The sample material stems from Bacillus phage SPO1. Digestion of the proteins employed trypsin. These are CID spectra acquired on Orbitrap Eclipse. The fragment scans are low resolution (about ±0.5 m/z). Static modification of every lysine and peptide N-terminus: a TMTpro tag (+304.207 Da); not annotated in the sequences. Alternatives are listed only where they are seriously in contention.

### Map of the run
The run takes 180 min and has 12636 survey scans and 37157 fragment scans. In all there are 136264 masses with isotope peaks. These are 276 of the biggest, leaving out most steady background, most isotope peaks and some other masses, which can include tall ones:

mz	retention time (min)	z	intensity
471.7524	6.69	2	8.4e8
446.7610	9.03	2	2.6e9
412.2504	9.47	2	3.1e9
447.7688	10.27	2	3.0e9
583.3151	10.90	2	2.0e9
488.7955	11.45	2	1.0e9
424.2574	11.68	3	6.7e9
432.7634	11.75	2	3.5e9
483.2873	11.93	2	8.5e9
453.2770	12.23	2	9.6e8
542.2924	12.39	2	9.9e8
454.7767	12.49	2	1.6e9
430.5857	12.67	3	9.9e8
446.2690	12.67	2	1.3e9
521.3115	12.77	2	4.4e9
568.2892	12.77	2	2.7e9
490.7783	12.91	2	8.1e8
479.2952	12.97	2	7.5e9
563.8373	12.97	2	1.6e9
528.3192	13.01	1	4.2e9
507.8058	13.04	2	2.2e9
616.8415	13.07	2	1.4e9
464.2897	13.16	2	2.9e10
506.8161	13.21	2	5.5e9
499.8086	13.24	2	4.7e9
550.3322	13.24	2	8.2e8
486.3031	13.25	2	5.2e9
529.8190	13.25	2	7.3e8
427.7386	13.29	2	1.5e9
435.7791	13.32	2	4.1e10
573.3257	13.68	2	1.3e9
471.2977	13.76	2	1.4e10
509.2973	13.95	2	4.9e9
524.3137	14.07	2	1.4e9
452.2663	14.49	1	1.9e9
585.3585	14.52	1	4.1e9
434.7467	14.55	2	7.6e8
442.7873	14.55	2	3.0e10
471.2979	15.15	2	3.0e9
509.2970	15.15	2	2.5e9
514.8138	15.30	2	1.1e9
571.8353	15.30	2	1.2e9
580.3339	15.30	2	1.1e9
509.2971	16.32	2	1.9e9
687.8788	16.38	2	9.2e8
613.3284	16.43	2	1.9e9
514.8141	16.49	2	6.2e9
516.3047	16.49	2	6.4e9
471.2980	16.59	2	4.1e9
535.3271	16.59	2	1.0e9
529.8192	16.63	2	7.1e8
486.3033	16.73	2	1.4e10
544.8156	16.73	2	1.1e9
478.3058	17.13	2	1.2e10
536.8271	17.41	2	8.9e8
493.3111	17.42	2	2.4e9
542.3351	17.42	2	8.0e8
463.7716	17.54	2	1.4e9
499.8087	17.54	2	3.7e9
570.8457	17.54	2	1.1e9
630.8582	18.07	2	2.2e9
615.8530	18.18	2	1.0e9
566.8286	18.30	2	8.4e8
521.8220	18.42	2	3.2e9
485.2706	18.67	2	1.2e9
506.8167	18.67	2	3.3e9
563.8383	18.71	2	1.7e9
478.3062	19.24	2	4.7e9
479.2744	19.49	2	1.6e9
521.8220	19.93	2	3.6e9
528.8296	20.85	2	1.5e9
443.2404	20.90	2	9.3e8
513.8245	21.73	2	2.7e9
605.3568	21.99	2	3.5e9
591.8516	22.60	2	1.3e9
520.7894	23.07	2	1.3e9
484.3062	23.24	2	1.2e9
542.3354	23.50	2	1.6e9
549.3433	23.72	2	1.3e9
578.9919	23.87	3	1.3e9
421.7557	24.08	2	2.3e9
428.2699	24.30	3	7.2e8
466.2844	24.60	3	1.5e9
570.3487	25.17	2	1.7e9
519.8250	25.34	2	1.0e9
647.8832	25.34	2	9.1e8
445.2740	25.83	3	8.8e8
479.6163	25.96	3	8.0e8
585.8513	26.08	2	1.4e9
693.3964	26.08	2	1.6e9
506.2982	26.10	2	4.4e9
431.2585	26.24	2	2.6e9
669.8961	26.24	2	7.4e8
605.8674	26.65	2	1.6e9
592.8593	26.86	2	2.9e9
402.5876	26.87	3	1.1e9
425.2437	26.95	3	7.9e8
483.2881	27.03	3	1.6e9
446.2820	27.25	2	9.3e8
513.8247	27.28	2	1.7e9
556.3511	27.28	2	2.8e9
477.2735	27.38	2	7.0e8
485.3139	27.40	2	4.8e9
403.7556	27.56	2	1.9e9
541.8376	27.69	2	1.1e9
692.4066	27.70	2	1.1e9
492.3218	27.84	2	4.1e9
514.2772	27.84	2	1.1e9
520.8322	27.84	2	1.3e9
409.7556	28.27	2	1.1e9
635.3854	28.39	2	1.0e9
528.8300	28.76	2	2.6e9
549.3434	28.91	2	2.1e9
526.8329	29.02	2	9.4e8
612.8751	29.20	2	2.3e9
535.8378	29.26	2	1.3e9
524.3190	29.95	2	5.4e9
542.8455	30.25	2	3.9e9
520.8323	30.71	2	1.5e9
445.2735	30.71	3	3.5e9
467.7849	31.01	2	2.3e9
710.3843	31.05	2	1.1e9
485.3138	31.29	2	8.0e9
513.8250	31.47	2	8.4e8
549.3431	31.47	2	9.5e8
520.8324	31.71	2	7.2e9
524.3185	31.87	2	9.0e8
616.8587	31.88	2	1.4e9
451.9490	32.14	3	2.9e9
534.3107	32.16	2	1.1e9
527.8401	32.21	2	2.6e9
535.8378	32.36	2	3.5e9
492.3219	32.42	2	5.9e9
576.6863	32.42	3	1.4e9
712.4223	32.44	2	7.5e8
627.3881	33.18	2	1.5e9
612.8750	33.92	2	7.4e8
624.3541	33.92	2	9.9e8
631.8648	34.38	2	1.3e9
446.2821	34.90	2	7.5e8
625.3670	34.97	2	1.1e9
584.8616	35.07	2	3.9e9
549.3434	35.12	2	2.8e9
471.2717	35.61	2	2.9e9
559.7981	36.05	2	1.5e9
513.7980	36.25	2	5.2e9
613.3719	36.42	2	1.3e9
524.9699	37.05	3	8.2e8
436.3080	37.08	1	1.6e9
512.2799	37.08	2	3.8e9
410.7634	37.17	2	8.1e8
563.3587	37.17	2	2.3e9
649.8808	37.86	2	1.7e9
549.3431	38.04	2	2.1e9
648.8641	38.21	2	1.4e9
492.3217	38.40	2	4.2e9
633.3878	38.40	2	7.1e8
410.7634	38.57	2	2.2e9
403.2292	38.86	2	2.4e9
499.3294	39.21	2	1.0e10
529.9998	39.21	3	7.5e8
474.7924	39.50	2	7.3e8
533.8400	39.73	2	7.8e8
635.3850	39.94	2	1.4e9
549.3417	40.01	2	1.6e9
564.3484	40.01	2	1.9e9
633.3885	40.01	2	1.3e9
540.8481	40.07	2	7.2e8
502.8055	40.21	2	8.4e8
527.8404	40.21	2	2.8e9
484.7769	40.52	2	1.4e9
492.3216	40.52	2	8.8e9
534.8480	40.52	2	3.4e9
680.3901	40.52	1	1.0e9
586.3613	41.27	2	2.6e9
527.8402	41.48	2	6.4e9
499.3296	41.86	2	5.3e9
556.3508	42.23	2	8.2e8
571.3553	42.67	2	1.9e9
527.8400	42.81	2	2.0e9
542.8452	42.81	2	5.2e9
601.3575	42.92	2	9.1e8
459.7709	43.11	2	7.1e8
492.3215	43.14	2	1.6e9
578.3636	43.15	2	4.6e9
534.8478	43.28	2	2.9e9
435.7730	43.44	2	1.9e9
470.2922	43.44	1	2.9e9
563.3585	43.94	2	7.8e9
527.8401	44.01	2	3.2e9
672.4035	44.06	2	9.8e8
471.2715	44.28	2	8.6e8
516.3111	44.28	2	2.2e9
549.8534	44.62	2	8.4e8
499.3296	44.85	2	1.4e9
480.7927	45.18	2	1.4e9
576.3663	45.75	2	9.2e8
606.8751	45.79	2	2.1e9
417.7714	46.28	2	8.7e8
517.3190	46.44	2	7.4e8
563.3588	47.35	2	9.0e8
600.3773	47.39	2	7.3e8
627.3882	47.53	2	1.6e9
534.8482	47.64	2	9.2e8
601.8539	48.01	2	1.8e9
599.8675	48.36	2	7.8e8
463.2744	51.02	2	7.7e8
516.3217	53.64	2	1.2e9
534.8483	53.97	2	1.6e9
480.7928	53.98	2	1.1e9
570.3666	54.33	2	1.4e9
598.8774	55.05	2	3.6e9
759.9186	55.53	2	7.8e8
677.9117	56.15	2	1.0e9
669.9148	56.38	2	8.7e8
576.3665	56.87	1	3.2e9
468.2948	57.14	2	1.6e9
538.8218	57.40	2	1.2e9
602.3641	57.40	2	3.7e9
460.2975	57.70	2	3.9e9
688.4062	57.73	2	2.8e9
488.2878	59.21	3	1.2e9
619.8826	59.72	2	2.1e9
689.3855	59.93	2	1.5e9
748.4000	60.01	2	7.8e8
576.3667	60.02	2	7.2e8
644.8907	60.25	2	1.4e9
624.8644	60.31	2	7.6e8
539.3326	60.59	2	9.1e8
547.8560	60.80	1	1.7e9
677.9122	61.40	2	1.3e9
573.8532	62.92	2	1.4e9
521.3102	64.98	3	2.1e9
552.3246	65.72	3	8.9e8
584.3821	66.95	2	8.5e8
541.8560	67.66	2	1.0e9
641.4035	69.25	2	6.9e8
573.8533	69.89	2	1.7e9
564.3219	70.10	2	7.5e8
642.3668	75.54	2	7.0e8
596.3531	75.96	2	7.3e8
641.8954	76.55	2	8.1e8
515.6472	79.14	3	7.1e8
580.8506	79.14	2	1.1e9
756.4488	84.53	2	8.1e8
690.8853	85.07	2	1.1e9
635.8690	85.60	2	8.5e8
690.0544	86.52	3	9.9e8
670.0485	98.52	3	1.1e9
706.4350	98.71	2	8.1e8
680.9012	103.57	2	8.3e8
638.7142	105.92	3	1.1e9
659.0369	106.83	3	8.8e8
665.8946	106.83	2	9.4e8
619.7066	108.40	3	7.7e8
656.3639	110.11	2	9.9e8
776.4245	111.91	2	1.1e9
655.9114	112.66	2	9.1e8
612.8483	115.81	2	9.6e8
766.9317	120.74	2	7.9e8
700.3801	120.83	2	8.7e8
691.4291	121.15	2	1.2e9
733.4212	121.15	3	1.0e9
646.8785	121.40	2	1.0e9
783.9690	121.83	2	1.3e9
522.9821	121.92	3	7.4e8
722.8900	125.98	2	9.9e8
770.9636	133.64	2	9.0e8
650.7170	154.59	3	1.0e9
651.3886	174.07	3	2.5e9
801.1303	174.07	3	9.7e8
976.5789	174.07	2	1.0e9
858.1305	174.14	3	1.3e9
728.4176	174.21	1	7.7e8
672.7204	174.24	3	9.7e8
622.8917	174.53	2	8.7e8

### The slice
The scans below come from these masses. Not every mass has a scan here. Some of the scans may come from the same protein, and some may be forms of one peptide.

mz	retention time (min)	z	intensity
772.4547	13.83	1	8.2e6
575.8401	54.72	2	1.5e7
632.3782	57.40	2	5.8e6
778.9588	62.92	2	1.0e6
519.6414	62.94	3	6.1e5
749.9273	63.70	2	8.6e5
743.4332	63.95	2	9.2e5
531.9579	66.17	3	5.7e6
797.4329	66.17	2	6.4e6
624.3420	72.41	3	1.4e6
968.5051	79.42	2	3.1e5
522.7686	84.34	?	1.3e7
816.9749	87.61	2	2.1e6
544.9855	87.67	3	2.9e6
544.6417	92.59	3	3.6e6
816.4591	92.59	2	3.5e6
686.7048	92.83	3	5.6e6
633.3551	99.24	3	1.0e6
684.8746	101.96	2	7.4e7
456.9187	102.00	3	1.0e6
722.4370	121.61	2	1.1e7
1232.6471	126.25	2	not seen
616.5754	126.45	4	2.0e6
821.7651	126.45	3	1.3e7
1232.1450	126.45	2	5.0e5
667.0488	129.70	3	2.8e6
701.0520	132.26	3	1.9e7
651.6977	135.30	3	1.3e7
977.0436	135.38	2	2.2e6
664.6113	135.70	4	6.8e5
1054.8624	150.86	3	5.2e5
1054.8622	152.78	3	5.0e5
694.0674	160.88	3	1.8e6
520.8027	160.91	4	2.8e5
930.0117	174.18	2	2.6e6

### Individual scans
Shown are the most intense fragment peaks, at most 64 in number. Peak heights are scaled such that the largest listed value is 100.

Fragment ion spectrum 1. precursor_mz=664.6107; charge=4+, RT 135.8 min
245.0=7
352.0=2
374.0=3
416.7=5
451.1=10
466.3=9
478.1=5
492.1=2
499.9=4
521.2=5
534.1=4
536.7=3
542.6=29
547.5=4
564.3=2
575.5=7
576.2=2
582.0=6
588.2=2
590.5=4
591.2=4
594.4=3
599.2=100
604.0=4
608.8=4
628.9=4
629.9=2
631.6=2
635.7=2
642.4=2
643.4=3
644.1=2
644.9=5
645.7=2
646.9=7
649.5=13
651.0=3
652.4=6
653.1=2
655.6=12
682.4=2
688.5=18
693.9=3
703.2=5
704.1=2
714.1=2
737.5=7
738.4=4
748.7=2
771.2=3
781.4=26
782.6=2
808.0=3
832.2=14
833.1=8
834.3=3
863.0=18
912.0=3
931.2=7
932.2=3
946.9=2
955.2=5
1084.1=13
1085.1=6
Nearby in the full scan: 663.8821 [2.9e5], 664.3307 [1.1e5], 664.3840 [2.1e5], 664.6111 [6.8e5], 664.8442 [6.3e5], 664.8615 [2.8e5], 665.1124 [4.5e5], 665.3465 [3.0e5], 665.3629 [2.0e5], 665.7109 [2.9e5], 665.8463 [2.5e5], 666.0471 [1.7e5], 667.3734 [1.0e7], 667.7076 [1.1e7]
Labelled peaks:
* 451.1 = y1 +K
* 588.2 = y2 +H
* 688.5 = y9++
* 781.4 = y11++ +SV
* 863.0 = y12++ +Y
* 604.0 = b3 +ELG
* 703.2 = b4 +V
* 832.2 = b5 +E
* 931.2 = b6 +V
* 466.3 = b6++
* 704.1 = b4 iso1
* 833.1 = b5 iso1
* 932.2 = b6 iso1
Hits:
- ELGVEVYSVSTDTHFVHK	99%

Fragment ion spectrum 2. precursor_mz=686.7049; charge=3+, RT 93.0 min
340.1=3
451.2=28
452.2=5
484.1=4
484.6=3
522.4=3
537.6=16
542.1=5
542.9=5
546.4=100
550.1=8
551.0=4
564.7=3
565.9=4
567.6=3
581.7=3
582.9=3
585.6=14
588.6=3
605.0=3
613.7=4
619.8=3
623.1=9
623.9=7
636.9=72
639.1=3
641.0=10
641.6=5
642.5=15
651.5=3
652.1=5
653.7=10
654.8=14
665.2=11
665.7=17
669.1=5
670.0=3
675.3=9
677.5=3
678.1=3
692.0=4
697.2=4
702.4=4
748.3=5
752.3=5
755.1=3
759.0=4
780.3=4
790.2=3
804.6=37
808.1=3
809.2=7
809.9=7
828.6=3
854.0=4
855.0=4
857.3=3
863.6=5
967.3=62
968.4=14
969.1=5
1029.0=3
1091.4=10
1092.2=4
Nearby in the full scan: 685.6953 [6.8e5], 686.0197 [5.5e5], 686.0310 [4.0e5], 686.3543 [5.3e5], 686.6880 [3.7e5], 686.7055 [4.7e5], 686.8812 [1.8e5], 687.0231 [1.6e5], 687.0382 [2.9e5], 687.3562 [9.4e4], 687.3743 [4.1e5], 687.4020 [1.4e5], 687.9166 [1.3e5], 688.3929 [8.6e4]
Labelled peaks:
* 451.2 = y1 +K
* 665.2 = y3 +DV
* 752.3 = y4 +S
* 1091.4 = y7 +PNQ
* 546.4 = y7++
* 652.1 = b3 +SM(ox)L
* 967.3 = b6 +SDI
* 484.1 = b6++
* 653.7 = b9++ +PNQ
* 697.2 = b10++ +S
* 804.6 = b12++ +DV
* 537.6 = y7-NH3++ or y7-H2O++
* 452.2 = y1 iso1
* 968.4 = b6 iso1
Hits:
- SM(ox)LSDIPNQSDVK	85%
- something unlisted	15%
Source protein: Gp0.12 (0.12, B6V2W9)

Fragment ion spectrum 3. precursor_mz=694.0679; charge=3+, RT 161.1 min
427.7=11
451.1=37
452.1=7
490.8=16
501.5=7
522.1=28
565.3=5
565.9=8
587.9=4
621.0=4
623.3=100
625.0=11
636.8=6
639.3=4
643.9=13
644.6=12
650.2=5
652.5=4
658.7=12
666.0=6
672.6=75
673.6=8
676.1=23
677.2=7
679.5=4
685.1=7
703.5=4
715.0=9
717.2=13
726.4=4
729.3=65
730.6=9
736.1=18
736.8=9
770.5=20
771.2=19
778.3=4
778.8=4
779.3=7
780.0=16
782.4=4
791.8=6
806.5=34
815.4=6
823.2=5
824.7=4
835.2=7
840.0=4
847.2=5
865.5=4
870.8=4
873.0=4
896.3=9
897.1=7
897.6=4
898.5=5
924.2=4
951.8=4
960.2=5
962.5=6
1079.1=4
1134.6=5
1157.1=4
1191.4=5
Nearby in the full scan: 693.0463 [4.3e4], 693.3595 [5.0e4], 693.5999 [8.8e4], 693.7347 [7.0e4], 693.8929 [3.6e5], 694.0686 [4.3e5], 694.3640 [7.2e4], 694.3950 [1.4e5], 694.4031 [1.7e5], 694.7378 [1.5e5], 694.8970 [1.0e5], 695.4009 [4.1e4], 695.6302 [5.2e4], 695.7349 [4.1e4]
Labelled peaks:
* 451.1 = y1 +K
* 522.1 = y2 +A
* 736.1 = y4 +IT
* 717.2 = b4
* 427.7 = b5++ +H
* 565.9 = b7++ +FE
* 672.6 = b9++ +DV
* 729.3 = b10++ +I
* 780.0 = b11++ +T
* 806.5 = b12-H2O++
* 623.3 = y3 or b8++
* 452.1 = y1 iso1
Hits:
- EGIIHFEDVITAK	99%

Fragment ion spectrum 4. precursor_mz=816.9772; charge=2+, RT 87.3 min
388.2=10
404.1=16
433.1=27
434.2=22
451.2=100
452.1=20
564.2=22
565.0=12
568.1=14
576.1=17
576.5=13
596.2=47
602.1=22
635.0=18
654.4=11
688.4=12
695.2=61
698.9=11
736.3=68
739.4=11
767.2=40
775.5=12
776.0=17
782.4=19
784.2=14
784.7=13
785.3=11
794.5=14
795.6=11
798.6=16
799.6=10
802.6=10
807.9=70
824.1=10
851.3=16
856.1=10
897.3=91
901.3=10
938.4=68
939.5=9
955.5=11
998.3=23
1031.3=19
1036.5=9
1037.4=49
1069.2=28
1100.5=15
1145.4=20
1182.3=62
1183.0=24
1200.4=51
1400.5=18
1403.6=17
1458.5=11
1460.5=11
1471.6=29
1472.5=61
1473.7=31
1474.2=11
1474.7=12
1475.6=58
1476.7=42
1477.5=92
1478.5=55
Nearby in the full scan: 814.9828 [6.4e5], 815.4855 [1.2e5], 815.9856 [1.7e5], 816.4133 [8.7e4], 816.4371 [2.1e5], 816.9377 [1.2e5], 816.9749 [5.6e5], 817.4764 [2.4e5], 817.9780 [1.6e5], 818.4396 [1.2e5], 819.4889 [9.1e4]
Labelled peaks:
* 451.2 = y1 +K
* 564.2 = y2 +L
* 736.3 = y4 +TA
* 851.3 = y5 +D
* 938.4 = y6 +S
* 1037.4 = y7 +V
* 1200.4 = y8 +Y
* 433.1 = b1 +Q
* 596.2 = b2 +Y
* 695.2 = b3 +V
* 897.3 = b5 +SD
* 998.3 = b6 +T
* 568.1 = a2
* 807.9 = p-H2O++
* 452.1 = y1 iso1
* 939.5 = y6 iso1
Hits:
- QYVSDTALK	99%
Source protein: Gp0.12 (0.12, B6V2W9)

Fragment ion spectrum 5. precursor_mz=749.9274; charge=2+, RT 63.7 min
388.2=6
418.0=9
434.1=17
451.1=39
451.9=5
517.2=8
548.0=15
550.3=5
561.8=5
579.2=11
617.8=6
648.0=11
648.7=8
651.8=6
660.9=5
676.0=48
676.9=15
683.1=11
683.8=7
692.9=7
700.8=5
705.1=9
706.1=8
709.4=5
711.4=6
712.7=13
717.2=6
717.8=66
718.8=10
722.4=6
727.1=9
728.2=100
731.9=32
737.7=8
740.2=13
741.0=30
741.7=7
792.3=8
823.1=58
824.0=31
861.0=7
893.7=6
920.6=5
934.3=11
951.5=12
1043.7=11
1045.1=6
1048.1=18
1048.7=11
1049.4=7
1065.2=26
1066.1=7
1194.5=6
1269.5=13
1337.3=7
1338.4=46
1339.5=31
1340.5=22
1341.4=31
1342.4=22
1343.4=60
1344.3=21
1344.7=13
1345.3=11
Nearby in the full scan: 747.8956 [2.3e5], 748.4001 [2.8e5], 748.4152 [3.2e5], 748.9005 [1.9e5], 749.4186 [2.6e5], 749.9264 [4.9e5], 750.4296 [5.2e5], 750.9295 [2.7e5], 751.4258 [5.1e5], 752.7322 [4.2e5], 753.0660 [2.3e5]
Labelled peaks:
* 451.1 = y1 +K
* 579.2 = y2 +Q
* 823.1 = y4 +PF
* 951.5 = y5 +Q
* 1065.2 = y6 +N
* 434.1 = b1 +E
* 548.0 = b2 +N
* 676.0 = b3 +Q
* 1048.1 = b6 +PFQ
* 934.3 = y5-NH3
* 648.0 = a3
* 451.9 = y1 iso1
* 676.9 = b3 iso1
* 824.0 = y4 iso1
* 1066.1 = y6 iso1
Hits:
- ENQPFQK	50%
- something unlisted	50%

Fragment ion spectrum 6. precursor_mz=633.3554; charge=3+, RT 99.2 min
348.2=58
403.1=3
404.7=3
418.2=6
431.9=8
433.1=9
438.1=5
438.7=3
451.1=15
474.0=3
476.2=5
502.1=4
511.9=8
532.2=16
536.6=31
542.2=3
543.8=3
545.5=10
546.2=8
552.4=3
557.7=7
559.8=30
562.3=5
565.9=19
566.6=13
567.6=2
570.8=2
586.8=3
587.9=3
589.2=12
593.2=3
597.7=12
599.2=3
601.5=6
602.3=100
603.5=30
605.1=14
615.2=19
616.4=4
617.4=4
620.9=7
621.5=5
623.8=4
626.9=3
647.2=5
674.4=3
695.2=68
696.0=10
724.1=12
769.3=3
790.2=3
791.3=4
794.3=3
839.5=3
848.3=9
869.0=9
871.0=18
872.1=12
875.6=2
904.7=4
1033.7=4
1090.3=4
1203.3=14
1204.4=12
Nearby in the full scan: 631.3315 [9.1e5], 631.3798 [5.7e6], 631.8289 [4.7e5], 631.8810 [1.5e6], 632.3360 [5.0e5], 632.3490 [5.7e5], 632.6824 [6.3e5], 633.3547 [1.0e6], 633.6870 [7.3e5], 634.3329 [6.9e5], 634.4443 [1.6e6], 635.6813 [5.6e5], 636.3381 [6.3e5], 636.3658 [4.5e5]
Labelled peaks:
* 451.1 = y1 +K
* 695.2 = y3 +PM(ox)
* 1090.3 = b8
* 545.5 = b8++
* 1203.3 = b9 +I
* 602.3 = b9++
* 724.1 = b11++ +PM(ox)
* 791.3 = y4-NH3
* 848.3 = y5-NH3
* 559.8 = y8-H2O++
* 536.6 = b8-H2O++
* 348.2 = a1 or y3++
* 433.1 = y1-H2O or y5++
* 696.0 = y3 iso1
* 1204.4 = b9 iso1
Hits:
- AEEQIASGIPM(ox)K	90%

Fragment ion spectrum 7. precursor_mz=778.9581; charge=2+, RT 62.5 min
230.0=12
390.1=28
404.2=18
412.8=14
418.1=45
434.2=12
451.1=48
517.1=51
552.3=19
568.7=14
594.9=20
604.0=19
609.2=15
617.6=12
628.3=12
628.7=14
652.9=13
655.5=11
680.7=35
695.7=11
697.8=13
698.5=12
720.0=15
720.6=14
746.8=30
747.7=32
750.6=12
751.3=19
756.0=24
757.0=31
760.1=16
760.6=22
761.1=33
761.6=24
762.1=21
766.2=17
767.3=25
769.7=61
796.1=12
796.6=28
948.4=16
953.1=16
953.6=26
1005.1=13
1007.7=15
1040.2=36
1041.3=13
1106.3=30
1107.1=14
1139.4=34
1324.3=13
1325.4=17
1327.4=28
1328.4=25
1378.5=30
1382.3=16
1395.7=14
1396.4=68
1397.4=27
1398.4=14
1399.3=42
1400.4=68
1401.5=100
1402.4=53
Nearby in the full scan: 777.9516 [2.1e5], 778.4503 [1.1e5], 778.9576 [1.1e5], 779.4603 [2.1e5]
Labelled peaks:
* 451.1 = y1 +K
* 552.3 = y2 +T
* 609.2 = y3 +G
* 953.1 = y6 +SEQ
* 1040.2 = y7 +S
* 1139.4 = y8 +V
* 418.1 = b1 +L
* 517.1 = b2 +V
* 604.0 = b3 +S
* 948.4 = b6 +SEQ
* 1106.3 = b8 +GT
* 390.1 = a1
* 769.7 = p-H2O++
* 1041.3 = y7 iso1
* 1107.1 = b8 iso1
Hits:
- LVSSEQGTK	99%

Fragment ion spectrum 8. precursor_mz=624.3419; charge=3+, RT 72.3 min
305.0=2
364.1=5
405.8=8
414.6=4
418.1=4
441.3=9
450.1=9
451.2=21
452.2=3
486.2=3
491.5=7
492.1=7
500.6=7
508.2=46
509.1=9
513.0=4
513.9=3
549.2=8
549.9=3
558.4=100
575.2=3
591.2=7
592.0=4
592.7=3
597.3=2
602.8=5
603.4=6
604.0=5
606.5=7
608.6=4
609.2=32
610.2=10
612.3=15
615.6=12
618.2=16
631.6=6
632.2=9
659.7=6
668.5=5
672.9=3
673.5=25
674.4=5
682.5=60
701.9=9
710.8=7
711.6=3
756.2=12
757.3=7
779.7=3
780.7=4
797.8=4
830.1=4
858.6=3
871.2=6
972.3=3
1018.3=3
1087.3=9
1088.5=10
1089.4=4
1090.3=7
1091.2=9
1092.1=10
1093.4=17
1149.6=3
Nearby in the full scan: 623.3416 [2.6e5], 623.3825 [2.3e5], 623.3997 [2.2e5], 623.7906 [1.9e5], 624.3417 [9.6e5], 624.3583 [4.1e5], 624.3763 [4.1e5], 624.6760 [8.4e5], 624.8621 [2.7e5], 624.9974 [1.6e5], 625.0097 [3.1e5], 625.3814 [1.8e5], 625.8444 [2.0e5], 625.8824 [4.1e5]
Labelled peaks:
* 451.2 = y1 +K
* 508.2 = y2 +G
* 609.2 = y3 +T
* 305.0 = y3++
* 756.2 = y4 +F
* 612.3 = b3 +AHV
* 364.1 = b4++ +D
* 450.1 = b6++ +TA
* 500.6 = b7++ +T
* 558.4 = b8++ +D
* 632.2 = b9++ +F
* 682.5 = b10++ +T
* 710.8 = b11++ +G
* 405.8 = b5-H2O++
* 441.3 = b6-H2O++
* 549.2 = b8-H2O++
* 701.9 = b11-H2O++
* 618.2 = p-H2O+++
* 452.2 = y1 iso1
* 509.1 = y2 iso1
* 610.2 = y3 iso1
* 757.3 = y4 iso1
Hits:
- AHVDTATDFTGK	99%

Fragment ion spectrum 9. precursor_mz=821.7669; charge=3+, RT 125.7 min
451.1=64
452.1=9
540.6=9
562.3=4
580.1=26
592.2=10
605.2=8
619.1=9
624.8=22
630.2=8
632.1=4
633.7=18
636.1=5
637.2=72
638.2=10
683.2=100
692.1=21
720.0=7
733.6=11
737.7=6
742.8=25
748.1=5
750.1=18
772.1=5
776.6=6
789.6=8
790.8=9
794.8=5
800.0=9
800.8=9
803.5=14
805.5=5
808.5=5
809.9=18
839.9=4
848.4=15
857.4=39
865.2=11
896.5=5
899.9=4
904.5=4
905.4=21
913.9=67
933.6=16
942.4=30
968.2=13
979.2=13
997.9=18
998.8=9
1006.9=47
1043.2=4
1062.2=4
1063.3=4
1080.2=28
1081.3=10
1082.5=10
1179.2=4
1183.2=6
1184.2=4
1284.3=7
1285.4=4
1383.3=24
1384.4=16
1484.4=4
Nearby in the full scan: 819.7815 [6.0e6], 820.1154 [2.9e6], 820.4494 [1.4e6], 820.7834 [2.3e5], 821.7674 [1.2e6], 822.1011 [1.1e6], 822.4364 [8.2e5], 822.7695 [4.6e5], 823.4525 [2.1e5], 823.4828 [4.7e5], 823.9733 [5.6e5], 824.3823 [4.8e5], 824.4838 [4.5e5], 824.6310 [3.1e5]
Labelled peaks:
* 451.1 = y1 +K
* 580.1 = y2 +E
* 637.2 = y3 +G
* 750.1 = y4 +L
* 865.2 = y5 +D
* 1080.2 = y7 +TN
* 540.6 = y7++
* 1179.2 = y8 +V
* 748.1 = y11++ +NTT
* 605.2 = b3 +NSV
* 720.0 = b4 +D
* 968.2 = b6 +TF
* 1183.2 = b8 +NT
* 592.2 = b8++
* 1284.3 = b9 +T
* 1383.3 = b10 +V
* 1484.4 = b11 +T
* 742.8 = b11++
* 800.0 = b12++ +N
* 857.4 = b13++ +D
* 913.9 = b14++ +L
* 942.4 = b15++ +G
* 1006.9 = b16++ +E
* 619.1 = y3-H2O
* 1062.2 = y7-H2O
* 1063.3 = y7-NH3
* 633.7 = b9-H2O++
* 683.2 = b10-H2O++
* 733.6 = b11-H2O++
* 790.8 = b12-H2O++
* 997.9 = b16-H2O++
* 692.1 = b10++ or a4
* 979.2 = y6 or y15++
* 452.1 = y1 iso1
* 638.2 = y3 iso1
* 1081.3 = y7 iso1
* 1184.2 = b8 iso1
* 1285.4 = b9 iso1
* 1384.4 = b10 iso1
Hits:
- NSVDTFNTTVTNDLGEK	99%

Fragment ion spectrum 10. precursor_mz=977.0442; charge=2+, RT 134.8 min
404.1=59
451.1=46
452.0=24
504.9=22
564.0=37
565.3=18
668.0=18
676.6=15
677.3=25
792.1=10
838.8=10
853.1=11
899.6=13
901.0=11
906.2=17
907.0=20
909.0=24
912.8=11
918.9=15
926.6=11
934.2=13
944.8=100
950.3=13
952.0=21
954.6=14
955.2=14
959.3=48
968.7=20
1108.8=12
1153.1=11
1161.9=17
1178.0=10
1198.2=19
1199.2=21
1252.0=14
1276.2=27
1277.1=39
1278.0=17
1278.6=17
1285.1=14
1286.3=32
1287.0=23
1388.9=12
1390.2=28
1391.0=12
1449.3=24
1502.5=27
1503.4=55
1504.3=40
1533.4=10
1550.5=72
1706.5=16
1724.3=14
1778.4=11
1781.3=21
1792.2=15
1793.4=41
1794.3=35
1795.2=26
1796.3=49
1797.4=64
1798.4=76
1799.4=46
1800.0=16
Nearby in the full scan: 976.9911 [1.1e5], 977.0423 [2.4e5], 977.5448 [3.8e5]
Labelled peaks:
* 451.1 = y1 +K
* 564.0 = y2 +L
* 677.3 = y3 +L
* 404.1 = b1 +V
* 1502.5 = b10
Hits:
- VTYSYENDLLK	99%

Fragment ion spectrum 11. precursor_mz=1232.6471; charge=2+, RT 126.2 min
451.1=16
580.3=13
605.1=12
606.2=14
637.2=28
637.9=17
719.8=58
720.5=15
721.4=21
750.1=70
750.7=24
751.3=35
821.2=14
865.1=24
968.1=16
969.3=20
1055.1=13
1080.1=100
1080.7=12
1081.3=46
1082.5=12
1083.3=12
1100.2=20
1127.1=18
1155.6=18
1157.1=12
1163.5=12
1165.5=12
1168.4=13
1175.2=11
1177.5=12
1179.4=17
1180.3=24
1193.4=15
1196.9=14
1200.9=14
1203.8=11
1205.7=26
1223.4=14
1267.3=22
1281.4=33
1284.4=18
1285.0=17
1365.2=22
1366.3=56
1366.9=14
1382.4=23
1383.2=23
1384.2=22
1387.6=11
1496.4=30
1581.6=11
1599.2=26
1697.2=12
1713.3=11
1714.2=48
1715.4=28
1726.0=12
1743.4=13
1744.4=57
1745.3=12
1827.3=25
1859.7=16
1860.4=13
Labelled peaks:
* 750.7 = y4
* 1080.7 = y7 +TND
* 1744.4 = y13
* 720.5 = b4
* 1285.0 = b9
* 1599.2 = b12 +VTN
* 1714.2 = b13 +D
* 1827.3 = b14 +L
* 1366.9 = b10-NH3
* 1697.2 = b13-NH3
* 1223.4 = p-H2O++
* 1715.4 = b13 iso1
* 1745.3 = y13 iso1
Hits:
- NSVDTFNTTVTNDLGEK via the M+1 peak	95%

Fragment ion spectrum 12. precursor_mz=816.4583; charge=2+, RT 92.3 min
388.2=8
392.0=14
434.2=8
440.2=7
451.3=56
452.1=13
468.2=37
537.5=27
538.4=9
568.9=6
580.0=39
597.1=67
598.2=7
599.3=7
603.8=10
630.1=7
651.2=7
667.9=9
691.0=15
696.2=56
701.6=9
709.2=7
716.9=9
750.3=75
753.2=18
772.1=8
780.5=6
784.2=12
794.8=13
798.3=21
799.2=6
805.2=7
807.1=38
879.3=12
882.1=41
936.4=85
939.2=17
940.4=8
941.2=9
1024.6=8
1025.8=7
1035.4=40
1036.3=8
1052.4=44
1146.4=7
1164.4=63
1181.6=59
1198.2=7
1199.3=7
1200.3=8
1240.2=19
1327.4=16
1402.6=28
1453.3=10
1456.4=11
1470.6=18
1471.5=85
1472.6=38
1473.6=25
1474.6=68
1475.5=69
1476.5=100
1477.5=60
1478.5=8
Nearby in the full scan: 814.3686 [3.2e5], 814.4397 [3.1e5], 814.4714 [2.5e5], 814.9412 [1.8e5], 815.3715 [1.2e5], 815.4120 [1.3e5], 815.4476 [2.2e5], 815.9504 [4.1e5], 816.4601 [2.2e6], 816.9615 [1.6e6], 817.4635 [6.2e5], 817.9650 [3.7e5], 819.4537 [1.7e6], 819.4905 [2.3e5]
Labelled peaks:
* 451.3 = y1 +K
* 580.0 = y2 +E
* 750.3 = y4 +GI
* 879.3 = y5 +E
* 936.4 = y6 +G
* 1035.4 = y7 +V
* 1164.4 = y8 +E
* 468.2 = b1 +Y
* 597.1 = b2 +E
* 696.2 = b3 +V
* 753.2 = b4 +G
* 882.1 = b5 +E
* 939.2 = b6 +G
* 1052.4 = b7 +I
* 1181.6 = b8 +E
* 434.2 = y1-NH3
* 1146.4 = y8-H2O
* 807.1 = p-H2O++
* 452.1 = y1 iso1
* 598.2 = b2 iso1
* 940.4 = b6 iso1
* 1036.3 = y7 iso1
Hits:
- YEVGEGIEK	99%

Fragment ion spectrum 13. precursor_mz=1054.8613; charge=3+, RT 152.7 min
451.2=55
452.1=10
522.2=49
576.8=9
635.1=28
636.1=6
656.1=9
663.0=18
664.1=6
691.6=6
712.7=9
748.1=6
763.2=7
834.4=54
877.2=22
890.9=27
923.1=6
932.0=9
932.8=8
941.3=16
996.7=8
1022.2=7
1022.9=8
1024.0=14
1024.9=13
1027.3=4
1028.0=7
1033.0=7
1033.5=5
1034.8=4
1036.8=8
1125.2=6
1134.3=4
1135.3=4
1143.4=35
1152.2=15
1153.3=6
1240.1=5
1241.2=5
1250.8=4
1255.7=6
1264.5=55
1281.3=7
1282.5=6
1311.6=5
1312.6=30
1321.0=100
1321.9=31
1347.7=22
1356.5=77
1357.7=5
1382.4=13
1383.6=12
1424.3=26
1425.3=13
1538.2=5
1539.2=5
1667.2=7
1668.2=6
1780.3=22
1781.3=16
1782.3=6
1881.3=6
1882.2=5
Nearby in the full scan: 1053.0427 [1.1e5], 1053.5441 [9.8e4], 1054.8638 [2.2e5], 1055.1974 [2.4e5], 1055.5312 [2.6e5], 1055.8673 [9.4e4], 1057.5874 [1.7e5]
Labelled peaks:
* 451.2 = y1 +K
* 522.2 = y2 +A
* 635.1 = y3 +L
* 763.2 = y4 +Q
* 877.2 = y5 +N
* 1152.2 = y7 +QM(ox)
* 576.8 = y7++
* 1281.3 = y8 +E
* 1382.4 = y9 +T
* 691.6 = y9++
* 748.1 = y10++ +I
* 663.0 = b3 +NDE
* 923.1 = b5 +PY
* 1125.2 = b7 +TT
* 1240.1 = b8 +D
* 656.1 = b9++ +A
* 1424.3 = b10 +I
* 712.7 = b10++
* 834.4 = b12++ +NE
* 890.9 = b13++ +I
* 941.3 = b14++ +T
* 1143.4 = b17++ +EQM(ox)
* 1264.5 = b19++ +NQ
* 1321.0 = b20++ +L
* 1356.5 = b21++ +A
* 932.0 = b14-H2O++
* 996.7 = b15-H2O++
* 1347.7 = b21-H2O++ or b21-NH3++
* 452.1 = y1 iso1
* 636.1 = y3 iso1
* 664.1 = b3 iso1
* 1153.3 = y7 iso1
* 1241.2 = b8 iso1
* 1282.5 = y8 iso1
* 1425.3 = b10 iso1
Hits:
- NDEPYTTDAINEITEQM(ox)NQLAK	99%

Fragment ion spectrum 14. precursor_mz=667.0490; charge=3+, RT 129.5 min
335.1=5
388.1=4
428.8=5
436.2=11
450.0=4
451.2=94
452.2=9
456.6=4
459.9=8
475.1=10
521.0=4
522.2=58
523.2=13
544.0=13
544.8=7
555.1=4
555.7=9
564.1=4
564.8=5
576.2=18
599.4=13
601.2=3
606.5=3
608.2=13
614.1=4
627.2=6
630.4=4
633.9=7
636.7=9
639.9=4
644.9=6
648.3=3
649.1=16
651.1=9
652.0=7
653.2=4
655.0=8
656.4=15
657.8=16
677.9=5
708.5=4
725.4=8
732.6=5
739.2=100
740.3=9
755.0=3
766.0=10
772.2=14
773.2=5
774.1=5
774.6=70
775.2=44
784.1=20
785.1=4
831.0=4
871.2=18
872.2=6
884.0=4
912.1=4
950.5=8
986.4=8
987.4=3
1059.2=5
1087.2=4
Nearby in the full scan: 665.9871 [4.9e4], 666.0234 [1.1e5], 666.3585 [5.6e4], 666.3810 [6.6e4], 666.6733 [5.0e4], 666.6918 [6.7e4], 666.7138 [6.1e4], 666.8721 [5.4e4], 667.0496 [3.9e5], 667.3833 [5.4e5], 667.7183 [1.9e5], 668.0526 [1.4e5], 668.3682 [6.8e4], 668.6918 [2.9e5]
Labelled peaks:
* 451.2 = y1 +K
* 522.2 = y2 +A
* 335.1 = y3++ +F
* 456.6 = y5++ +QD
* 564.8 = y7++ +DT
* 614.1 = y8++ +V
* 475.1 = b2 +AV
* 576.2 = b3 +T
* 772.2 = b5 +PV
* 436.2 = b6++ +V
* 986.4 = b7 +D
* 544.0 = b8++ +T
* 608.2 = b9++ +Q
* 739.2 = b11++ +DF
* 774.6 = b12++ +A
* 555.7 = y7-H2O++
* 599.4 = b9-H2O++
* 766.0 = b12-H2O++
* 452.2 = y1 iso1
* 523.2 = y2 iso1
* 773.2 = b5 iso1
* 987.4 = b7 iso1
Hits:
- AVTPVVDTQDFAK	99%

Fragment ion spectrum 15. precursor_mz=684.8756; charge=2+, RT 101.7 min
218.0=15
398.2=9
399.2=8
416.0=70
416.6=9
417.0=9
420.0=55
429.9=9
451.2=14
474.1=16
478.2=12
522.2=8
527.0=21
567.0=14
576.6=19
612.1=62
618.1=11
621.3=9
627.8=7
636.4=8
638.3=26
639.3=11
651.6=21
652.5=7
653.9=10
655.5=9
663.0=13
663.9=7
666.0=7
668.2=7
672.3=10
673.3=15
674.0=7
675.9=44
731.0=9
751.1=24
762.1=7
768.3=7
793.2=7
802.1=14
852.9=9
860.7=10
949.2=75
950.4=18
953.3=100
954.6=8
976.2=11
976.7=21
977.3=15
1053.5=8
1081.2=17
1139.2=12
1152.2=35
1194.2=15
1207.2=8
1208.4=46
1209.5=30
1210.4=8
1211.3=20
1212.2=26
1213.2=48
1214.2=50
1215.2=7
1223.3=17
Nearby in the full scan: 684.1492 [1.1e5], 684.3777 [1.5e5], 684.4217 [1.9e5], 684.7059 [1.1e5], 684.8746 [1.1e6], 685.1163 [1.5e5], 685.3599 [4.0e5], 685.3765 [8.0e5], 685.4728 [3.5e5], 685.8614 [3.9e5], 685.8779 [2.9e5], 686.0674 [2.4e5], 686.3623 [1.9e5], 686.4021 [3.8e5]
Labelled peaks:
* 416.0 = y3 +QIR
* 618.1 = y5 +SD
* 731.0 = y6 +L
* 802.1 = y7 +A
* 949.2 = y8 +F
* 420.0 = b1 +D
* 567.0 = b2 +F
* 638.3 = b3 +A
* 751.1 = b4 +L
* 953.3 = b6 +SD
* 1081.2 = b7 +Q
* 675.9 = p-H2O++
* 639.3 = b3 iso1
* 950.4 = y8 iso1
Hits:
- DFALSDQIR	99%

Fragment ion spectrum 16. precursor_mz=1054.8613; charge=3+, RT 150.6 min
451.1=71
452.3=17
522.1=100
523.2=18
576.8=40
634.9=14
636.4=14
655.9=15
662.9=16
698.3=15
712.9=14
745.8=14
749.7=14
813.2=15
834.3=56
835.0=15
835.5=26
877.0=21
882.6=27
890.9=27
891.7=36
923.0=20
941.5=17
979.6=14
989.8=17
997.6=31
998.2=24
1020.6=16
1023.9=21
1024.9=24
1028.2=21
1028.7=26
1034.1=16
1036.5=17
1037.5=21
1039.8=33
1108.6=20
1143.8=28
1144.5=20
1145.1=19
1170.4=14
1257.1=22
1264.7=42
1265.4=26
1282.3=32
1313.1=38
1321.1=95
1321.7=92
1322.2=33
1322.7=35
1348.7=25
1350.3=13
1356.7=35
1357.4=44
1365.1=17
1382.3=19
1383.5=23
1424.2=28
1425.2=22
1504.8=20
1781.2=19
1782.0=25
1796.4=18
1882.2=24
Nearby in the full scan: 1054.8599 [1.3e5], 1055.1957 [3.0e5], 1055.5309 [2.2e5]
The same precursor as scan 13, but 2 min earlier. Shared peaks include that scan's b17++, b19++, b20++, b21++, y1, y2, y7++ and y9.
Labelled peaks:
* 451.1 = y1 +K
* 522.1 = y2 +A
* 576.8 = y7++
* 1382.3 = y9 +TE
* 813.2 = y11++ +EI
* 662.9 = b3 +NDE
* 834.3 = b12++
* 890.9 = b13++ +I
* 941.5 = b14++ +T
* 1143.8 = b17++ +EQM(ox)
* 1264.7 = b19++ +NQ
* 1321.1 = b20++ +L
* 1356.7 = b21++ +A
* 523.2 = y2 iso1
Hits:
- NDEPYTTDAINEITEQM(ox)NQLAK	90%

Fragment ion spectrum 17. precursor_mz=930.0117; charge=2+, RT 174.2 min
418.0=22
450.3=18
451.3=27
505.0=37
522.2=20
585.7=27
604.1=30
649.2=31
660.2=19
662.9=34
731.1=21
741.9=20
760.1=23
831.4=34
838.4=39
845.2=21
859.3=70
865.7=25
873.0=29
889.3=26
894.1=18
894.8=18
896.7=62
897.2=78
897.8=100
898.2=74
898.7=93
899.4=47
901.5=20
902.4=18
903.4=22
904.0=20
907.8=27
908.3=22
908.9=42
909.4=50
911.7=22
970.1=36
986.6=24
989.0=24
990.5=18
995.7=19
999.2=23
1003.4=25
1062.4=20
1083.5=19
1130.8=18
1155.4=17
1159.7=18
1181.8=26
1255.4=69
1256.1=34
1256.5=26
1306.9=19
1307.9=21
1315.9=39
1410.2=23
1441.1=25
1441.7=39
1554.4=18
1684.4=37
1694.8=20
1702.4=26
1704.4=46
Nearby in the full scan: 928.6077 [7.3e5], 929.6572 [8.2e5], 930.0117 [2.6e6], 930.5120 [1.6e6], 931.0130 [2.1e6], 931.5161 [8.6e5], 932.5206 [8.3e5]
Labelled peaks:
* 660.2 = y6
* 731.1 = y7 +A
* 1255.4 = y13
* 1441.7 = y15 +SV
* 418.0 = b1 +L
* 505.0 = b2 +S
* 604.1 = b3 +V
* 1684.4 = b15
* 845.2 = a6
Hits:
- LSVPGDIAAAVAEADR	90%

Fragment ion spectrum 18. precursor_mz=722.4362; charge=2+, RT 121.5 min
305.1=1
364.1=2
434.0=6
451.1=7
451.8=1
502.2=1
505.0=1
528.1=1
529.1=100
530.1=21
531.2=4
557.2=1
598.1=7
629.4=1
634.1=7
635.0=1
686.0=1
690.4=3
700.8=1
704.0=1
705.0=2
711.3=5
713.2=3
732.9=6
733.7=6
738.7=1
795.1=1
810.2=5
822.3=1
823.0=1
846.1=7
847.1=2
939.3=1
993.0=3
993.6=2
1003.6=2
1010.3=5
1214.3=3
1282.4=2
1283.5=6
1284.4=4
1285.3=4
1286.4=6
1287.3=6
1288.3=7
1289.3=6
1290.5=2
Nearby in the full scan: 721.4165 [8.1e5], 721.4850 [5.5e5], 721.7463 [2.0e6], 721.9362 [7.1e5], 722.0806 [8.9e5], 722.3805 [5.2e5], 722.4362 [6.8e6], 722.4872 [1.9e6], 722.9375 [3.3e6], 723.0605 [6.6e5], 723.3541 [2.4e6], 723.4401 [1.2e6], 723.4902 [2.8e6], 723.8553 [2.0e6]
Labelled peaks:
* 451.1 = y1 +K
* 598.1 = y2 +F
* 711.3 = y3 +L
* 810.2 = y4 +V
* 1010.3 = y6 +AE
* 634.1 = b3 +EAE
* 846.1 = b5 +VL
* 713.2 = p-H2O++
* 635.0 = b3 iso1
* 847.1 = b5 iso1
Hits:
- EAEVLFK	99%
Source protein: Gp0.12 (0.12, B6V2W9)

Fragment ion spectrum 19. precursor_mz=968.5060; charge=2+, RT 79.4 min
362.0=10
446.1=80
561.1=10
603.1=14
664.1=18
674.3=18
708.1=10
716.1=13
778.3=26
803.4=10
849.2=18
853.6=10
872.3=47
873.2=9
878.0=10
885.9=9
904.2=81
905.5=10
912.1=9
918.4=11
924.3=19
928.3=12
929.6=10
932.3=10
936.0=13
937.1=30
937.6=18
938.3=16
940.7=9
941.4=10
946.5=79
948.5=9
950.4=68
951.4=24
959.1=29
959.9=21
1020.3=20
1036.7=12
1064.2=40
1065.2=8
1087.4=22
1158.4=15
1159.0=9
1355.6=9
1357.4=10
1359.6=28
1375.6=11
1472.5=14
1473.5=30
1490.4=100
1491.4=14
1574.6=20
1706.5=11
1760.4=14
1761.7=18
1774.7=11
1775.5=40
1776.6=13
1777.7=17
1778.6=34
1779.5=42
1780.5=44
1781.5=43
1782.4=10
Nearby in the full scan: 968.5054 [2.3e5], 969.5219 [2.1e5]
Labelled peaks:
* 446.1 = y4
* 561.1 = y5 +D
* 674.3 = y6 +L
* 872.3 = y8 +PT
* 1087.4 = y10 +NT
* 1158.4 = y11 +A
* 1359.6 = y13 +SN
* 1473.5 = y14 +N
* 1574.6 = y15 +T
* 362.0 = b1 +G
* 664.1 = b4 +TNS
* 778.3 = b5 +N
* 849.2 = b6 +A
* 1064.2 = b8 +NT
* 1375.6 = b11 +PTL
* 1490.4 = b12 +D
* 1761.7 = b15 +SLA
* 1472.5 = b12-H2O
* 873.2 = y8 iso1
* 1065.2 = b8 iso1
* 1491.4 = b12 iso1
Hits:
- GTNSNANTPTLDSLAR	98%

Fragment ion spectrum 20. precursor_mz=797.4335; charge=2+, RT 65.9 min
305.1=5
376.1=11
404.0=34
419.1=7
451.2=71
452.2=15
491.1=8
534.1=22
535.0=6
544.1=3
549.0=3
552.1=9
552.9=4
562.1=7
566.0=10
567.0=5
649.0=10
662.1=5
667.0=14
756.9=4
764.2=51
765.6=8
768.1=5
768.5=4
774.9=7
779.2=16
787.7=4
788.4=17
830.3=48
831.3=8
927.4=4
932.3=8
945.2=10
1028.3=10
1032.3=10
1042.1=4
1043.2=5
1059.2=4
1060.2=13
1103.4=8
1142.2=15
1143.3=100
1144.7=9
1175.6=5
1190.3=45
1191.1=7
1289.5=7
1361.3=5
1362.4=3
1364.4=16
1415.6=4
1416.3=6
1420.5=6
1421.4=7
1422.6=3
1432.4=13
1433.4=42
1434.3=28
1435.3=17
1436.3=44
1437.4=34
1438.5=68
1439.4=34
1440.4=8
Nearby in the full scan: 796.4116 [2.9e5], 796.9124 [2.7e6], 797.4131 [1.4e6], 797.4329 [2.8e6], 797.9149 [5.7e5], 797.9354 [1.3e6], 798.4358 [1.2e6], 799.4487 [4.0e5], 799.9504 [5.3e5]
Labelled peaks:
* 451.2 = y1 +K
* 566.0 = y2 +D
* 830.3 = y4 +YT
* 945.2 = y5 +D
* 1032.3 = y6 +S
* 1103.4 = y7 +A
* 552.1 = y7++
* 1190.3 = y8 +S
* 404.0 = b1 +V
* 491.1 = b2 +S
* 562.1 = b3 +A
* 764.2 = b5 +SD
* 1028.3 = b7 +YT
* 1143.3 = b8 +D
* 544.1 = b3-H2O
* 376.1 = a1
* 534.1 = a3
* 788.4 = p-H2O++
* 452.2 = y1 iso1
* 567.0 = y2 iso1
* 831.3 = y4 iso1
* 1191.1 = y8 iso1
Hits:
- VSASDYTDK	99%

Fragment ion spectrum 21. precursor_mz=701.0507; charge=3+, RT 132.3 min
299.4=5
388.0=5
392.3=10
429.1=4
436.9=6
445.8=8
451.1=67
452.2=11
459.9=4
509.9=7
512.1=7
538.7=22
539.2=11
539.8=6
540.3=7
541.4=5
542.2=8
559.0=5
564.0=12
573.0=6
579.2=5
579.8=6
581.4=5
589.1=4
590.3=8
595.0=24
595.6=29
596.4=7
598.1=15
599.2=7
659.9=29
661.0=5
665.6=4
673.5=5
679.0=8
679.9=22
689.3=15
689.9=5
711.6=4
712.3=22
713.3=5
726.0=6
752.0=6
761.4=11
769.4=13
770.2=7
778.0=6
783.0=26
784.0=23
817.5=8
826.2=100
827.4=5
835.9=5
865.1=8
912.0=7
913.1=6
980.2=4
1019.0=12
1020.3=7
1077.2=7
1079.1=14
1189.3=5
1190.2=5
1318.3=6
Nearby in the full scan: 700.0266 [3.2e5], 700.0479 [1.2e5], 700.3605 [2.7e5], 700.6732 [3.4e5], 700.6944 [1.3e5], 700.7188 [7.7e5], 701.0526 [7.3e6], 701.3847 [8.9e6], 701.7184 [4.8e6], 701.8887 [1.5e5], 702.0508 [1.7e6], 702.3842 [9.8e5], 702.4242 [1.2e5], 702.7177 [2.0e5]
Labelled peaks:
* 451.1 = y1 +K
* 598.1 = y2 +M(ox)
* 783.0 = y4 +GQ
* 392.3 = y4++
* 542.2 = y7++ +GLE
* 589.1 = b3 +NVA
* 445.8 = b6++ +STL
* 538.7 = b8++ +EG
* 1189.3 = b9 +L
* 595.6 = b9++
* 1318.3 = b10 +E
* 659.9 = b10++
* 826.2 = b13++ +GQM(ox)
* 452.2 = y1 iso1
* 599.2 = y2 iso1
Hits:
- NVASTLEGLEGQM(ox)K	99%

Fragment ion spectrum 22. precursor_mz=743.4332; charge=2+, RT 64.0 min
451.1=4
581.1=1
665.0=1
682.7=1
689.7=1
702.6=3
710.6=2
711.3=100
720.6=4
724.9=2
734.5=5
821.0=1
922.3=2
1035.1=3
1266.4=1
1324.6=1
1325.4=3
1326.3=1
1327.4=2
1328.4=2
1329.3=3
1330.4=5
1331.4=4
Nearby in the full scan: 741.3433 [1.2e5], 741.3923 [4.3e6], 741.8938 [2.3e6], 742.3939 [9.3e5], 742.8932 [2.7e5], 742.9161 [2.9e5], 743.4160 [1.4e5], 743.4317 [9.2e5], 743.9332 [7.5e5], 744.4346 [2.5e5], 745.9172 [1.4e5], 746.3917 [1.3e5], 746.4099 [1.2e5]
Labelled peaks:
* 451.1 = y1 +K
* 1035.1 = b6
Hits:
- NM(ox)VQELK	90%

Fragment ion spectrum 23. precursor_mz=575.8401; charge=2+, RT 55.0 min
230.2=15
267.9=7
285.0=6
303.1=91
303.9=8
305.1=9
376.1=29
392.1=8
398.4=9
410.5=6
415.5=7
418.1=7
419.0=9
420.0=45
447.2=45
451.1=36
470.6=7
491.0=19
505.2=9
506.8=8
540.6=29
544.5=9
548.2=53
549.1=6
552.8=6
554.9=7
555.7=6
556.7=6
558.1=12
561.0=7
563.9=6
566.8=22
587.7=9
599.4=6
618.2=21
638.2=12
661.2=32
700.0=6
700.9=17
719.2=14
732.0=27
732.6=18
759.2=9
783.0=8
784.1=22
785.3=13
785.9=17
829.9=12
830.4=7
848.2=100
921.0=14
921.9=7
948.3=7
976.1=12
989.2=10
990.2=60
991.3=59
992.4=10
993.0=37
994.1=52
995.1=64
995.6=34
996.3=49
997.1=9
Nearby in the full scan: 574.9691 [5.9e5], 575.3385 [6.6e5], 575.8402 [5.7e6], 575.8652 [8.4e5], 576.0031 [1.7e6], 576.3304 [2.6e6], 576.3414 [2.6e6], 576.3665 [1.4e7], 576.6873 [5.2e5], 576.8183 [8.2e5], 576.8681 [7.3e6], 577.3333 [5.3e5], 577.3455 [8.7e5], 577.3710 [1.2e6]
Labelled peaks:
* 303.1 = y2 +QR
* 759.2 = y6
* 392.1 = b1 +S
* 505.2 = b2 +L
* 618.2 = b3 +L
* 719.2 = b4 +T
* 848.2 = b5 +E
* 285.0 = y2-H2O
* 830.4 = b5-H2O
* 566.8 = p-H2O++
Hits:
- SLLTEQR	50%
- something unlisted	50%
Source protein: Gp0.12 (0.12, B6V2W9), if the peptide is right

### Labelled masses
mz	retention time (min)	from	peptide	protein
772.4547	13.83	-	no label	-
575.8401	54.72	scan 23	SLLTEQR (uncertain)	Gp0.12 (B6V2W9), if the peptide is right
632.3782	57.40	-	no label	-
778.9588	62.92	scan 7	LVSSEQGTK	-
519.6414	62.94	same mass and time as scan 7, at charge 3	LVSSEQGTK	-
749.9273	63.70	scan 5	ENQPFQK (only a guess)	-
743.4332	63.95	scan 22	NM(ox)VQELK	-
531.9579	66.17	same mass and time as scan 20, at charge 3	VSASDYTDK	-
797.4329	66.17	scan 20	VSASDYTDK	-
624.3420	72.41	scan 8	AHVDTATDFTGK	-
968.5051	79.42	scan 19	GTNSNANTPTLDSLAR	-
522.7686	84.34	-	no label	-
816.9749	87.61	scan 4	QYVSDTALK	Gp0.12 (B6V2W9)
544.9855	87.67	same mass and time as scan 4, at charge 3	QYVSDTALK	Gp0.12 (B6V2W9)
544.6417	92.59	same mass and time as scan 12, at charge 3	YEVGEGIEK	-
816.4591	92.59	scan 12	YEVGEGIEK	-
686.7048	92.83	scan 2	SM(ox)LSDIPNQSDVK	Gp0.12 (B6V2W9)
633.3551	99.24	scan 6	AEEQIASGIPM(ox)K	-
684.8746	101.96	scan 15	DFALSDQIR	-
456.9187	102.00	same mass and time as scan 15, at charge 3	DFALSDQIR	-
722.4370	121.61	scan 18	EAEVLFK	Gp0.12 (B6V2W9)
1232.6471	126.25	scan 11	NSVDTFNTTVTNDLGEK via the M+1 peak	-
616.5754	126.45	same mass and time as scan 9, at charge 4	NSVDTFNTTVTNDLGEK	-
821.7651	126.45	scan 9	NSVDTFNTTVTNDLGEK	-
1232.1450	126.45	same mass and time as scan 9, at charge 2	NSVDTFNTTVTNDLGEK	-
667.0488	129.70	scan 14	AVTPVVDTQDFAK	-
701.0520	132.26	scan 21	NVASTLEGLEGQM(ox)K	-
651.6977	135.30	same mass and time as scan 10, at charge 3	VTYSYENDLLK	-
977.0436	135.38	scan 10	VTYSYENDLLK	-
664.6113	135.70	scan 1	ELGVEVYSVSTDTHFVHK	-
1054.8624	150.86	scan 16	NDEPYTTDAINEITEQM(ox)NQLAK	-
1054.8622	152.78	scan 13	NDEPYTTDAINEITEQM(ox)NQLAK	-
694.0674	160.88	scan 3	EGIIHFEDVITAK	-
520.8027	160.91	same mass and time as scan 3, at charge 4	EGIIHFEDVITAK	-
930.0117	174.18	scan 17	LSVPGDIAAAVAEADR	-

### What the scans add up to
- Scans 2, 4 and 18: 3 peptides of Gp0.12 (0.12, B6V2W9). These scans cover residues 27-39, 151-159 and 221-227 of its 362 residues. Scan 23 may belong here too.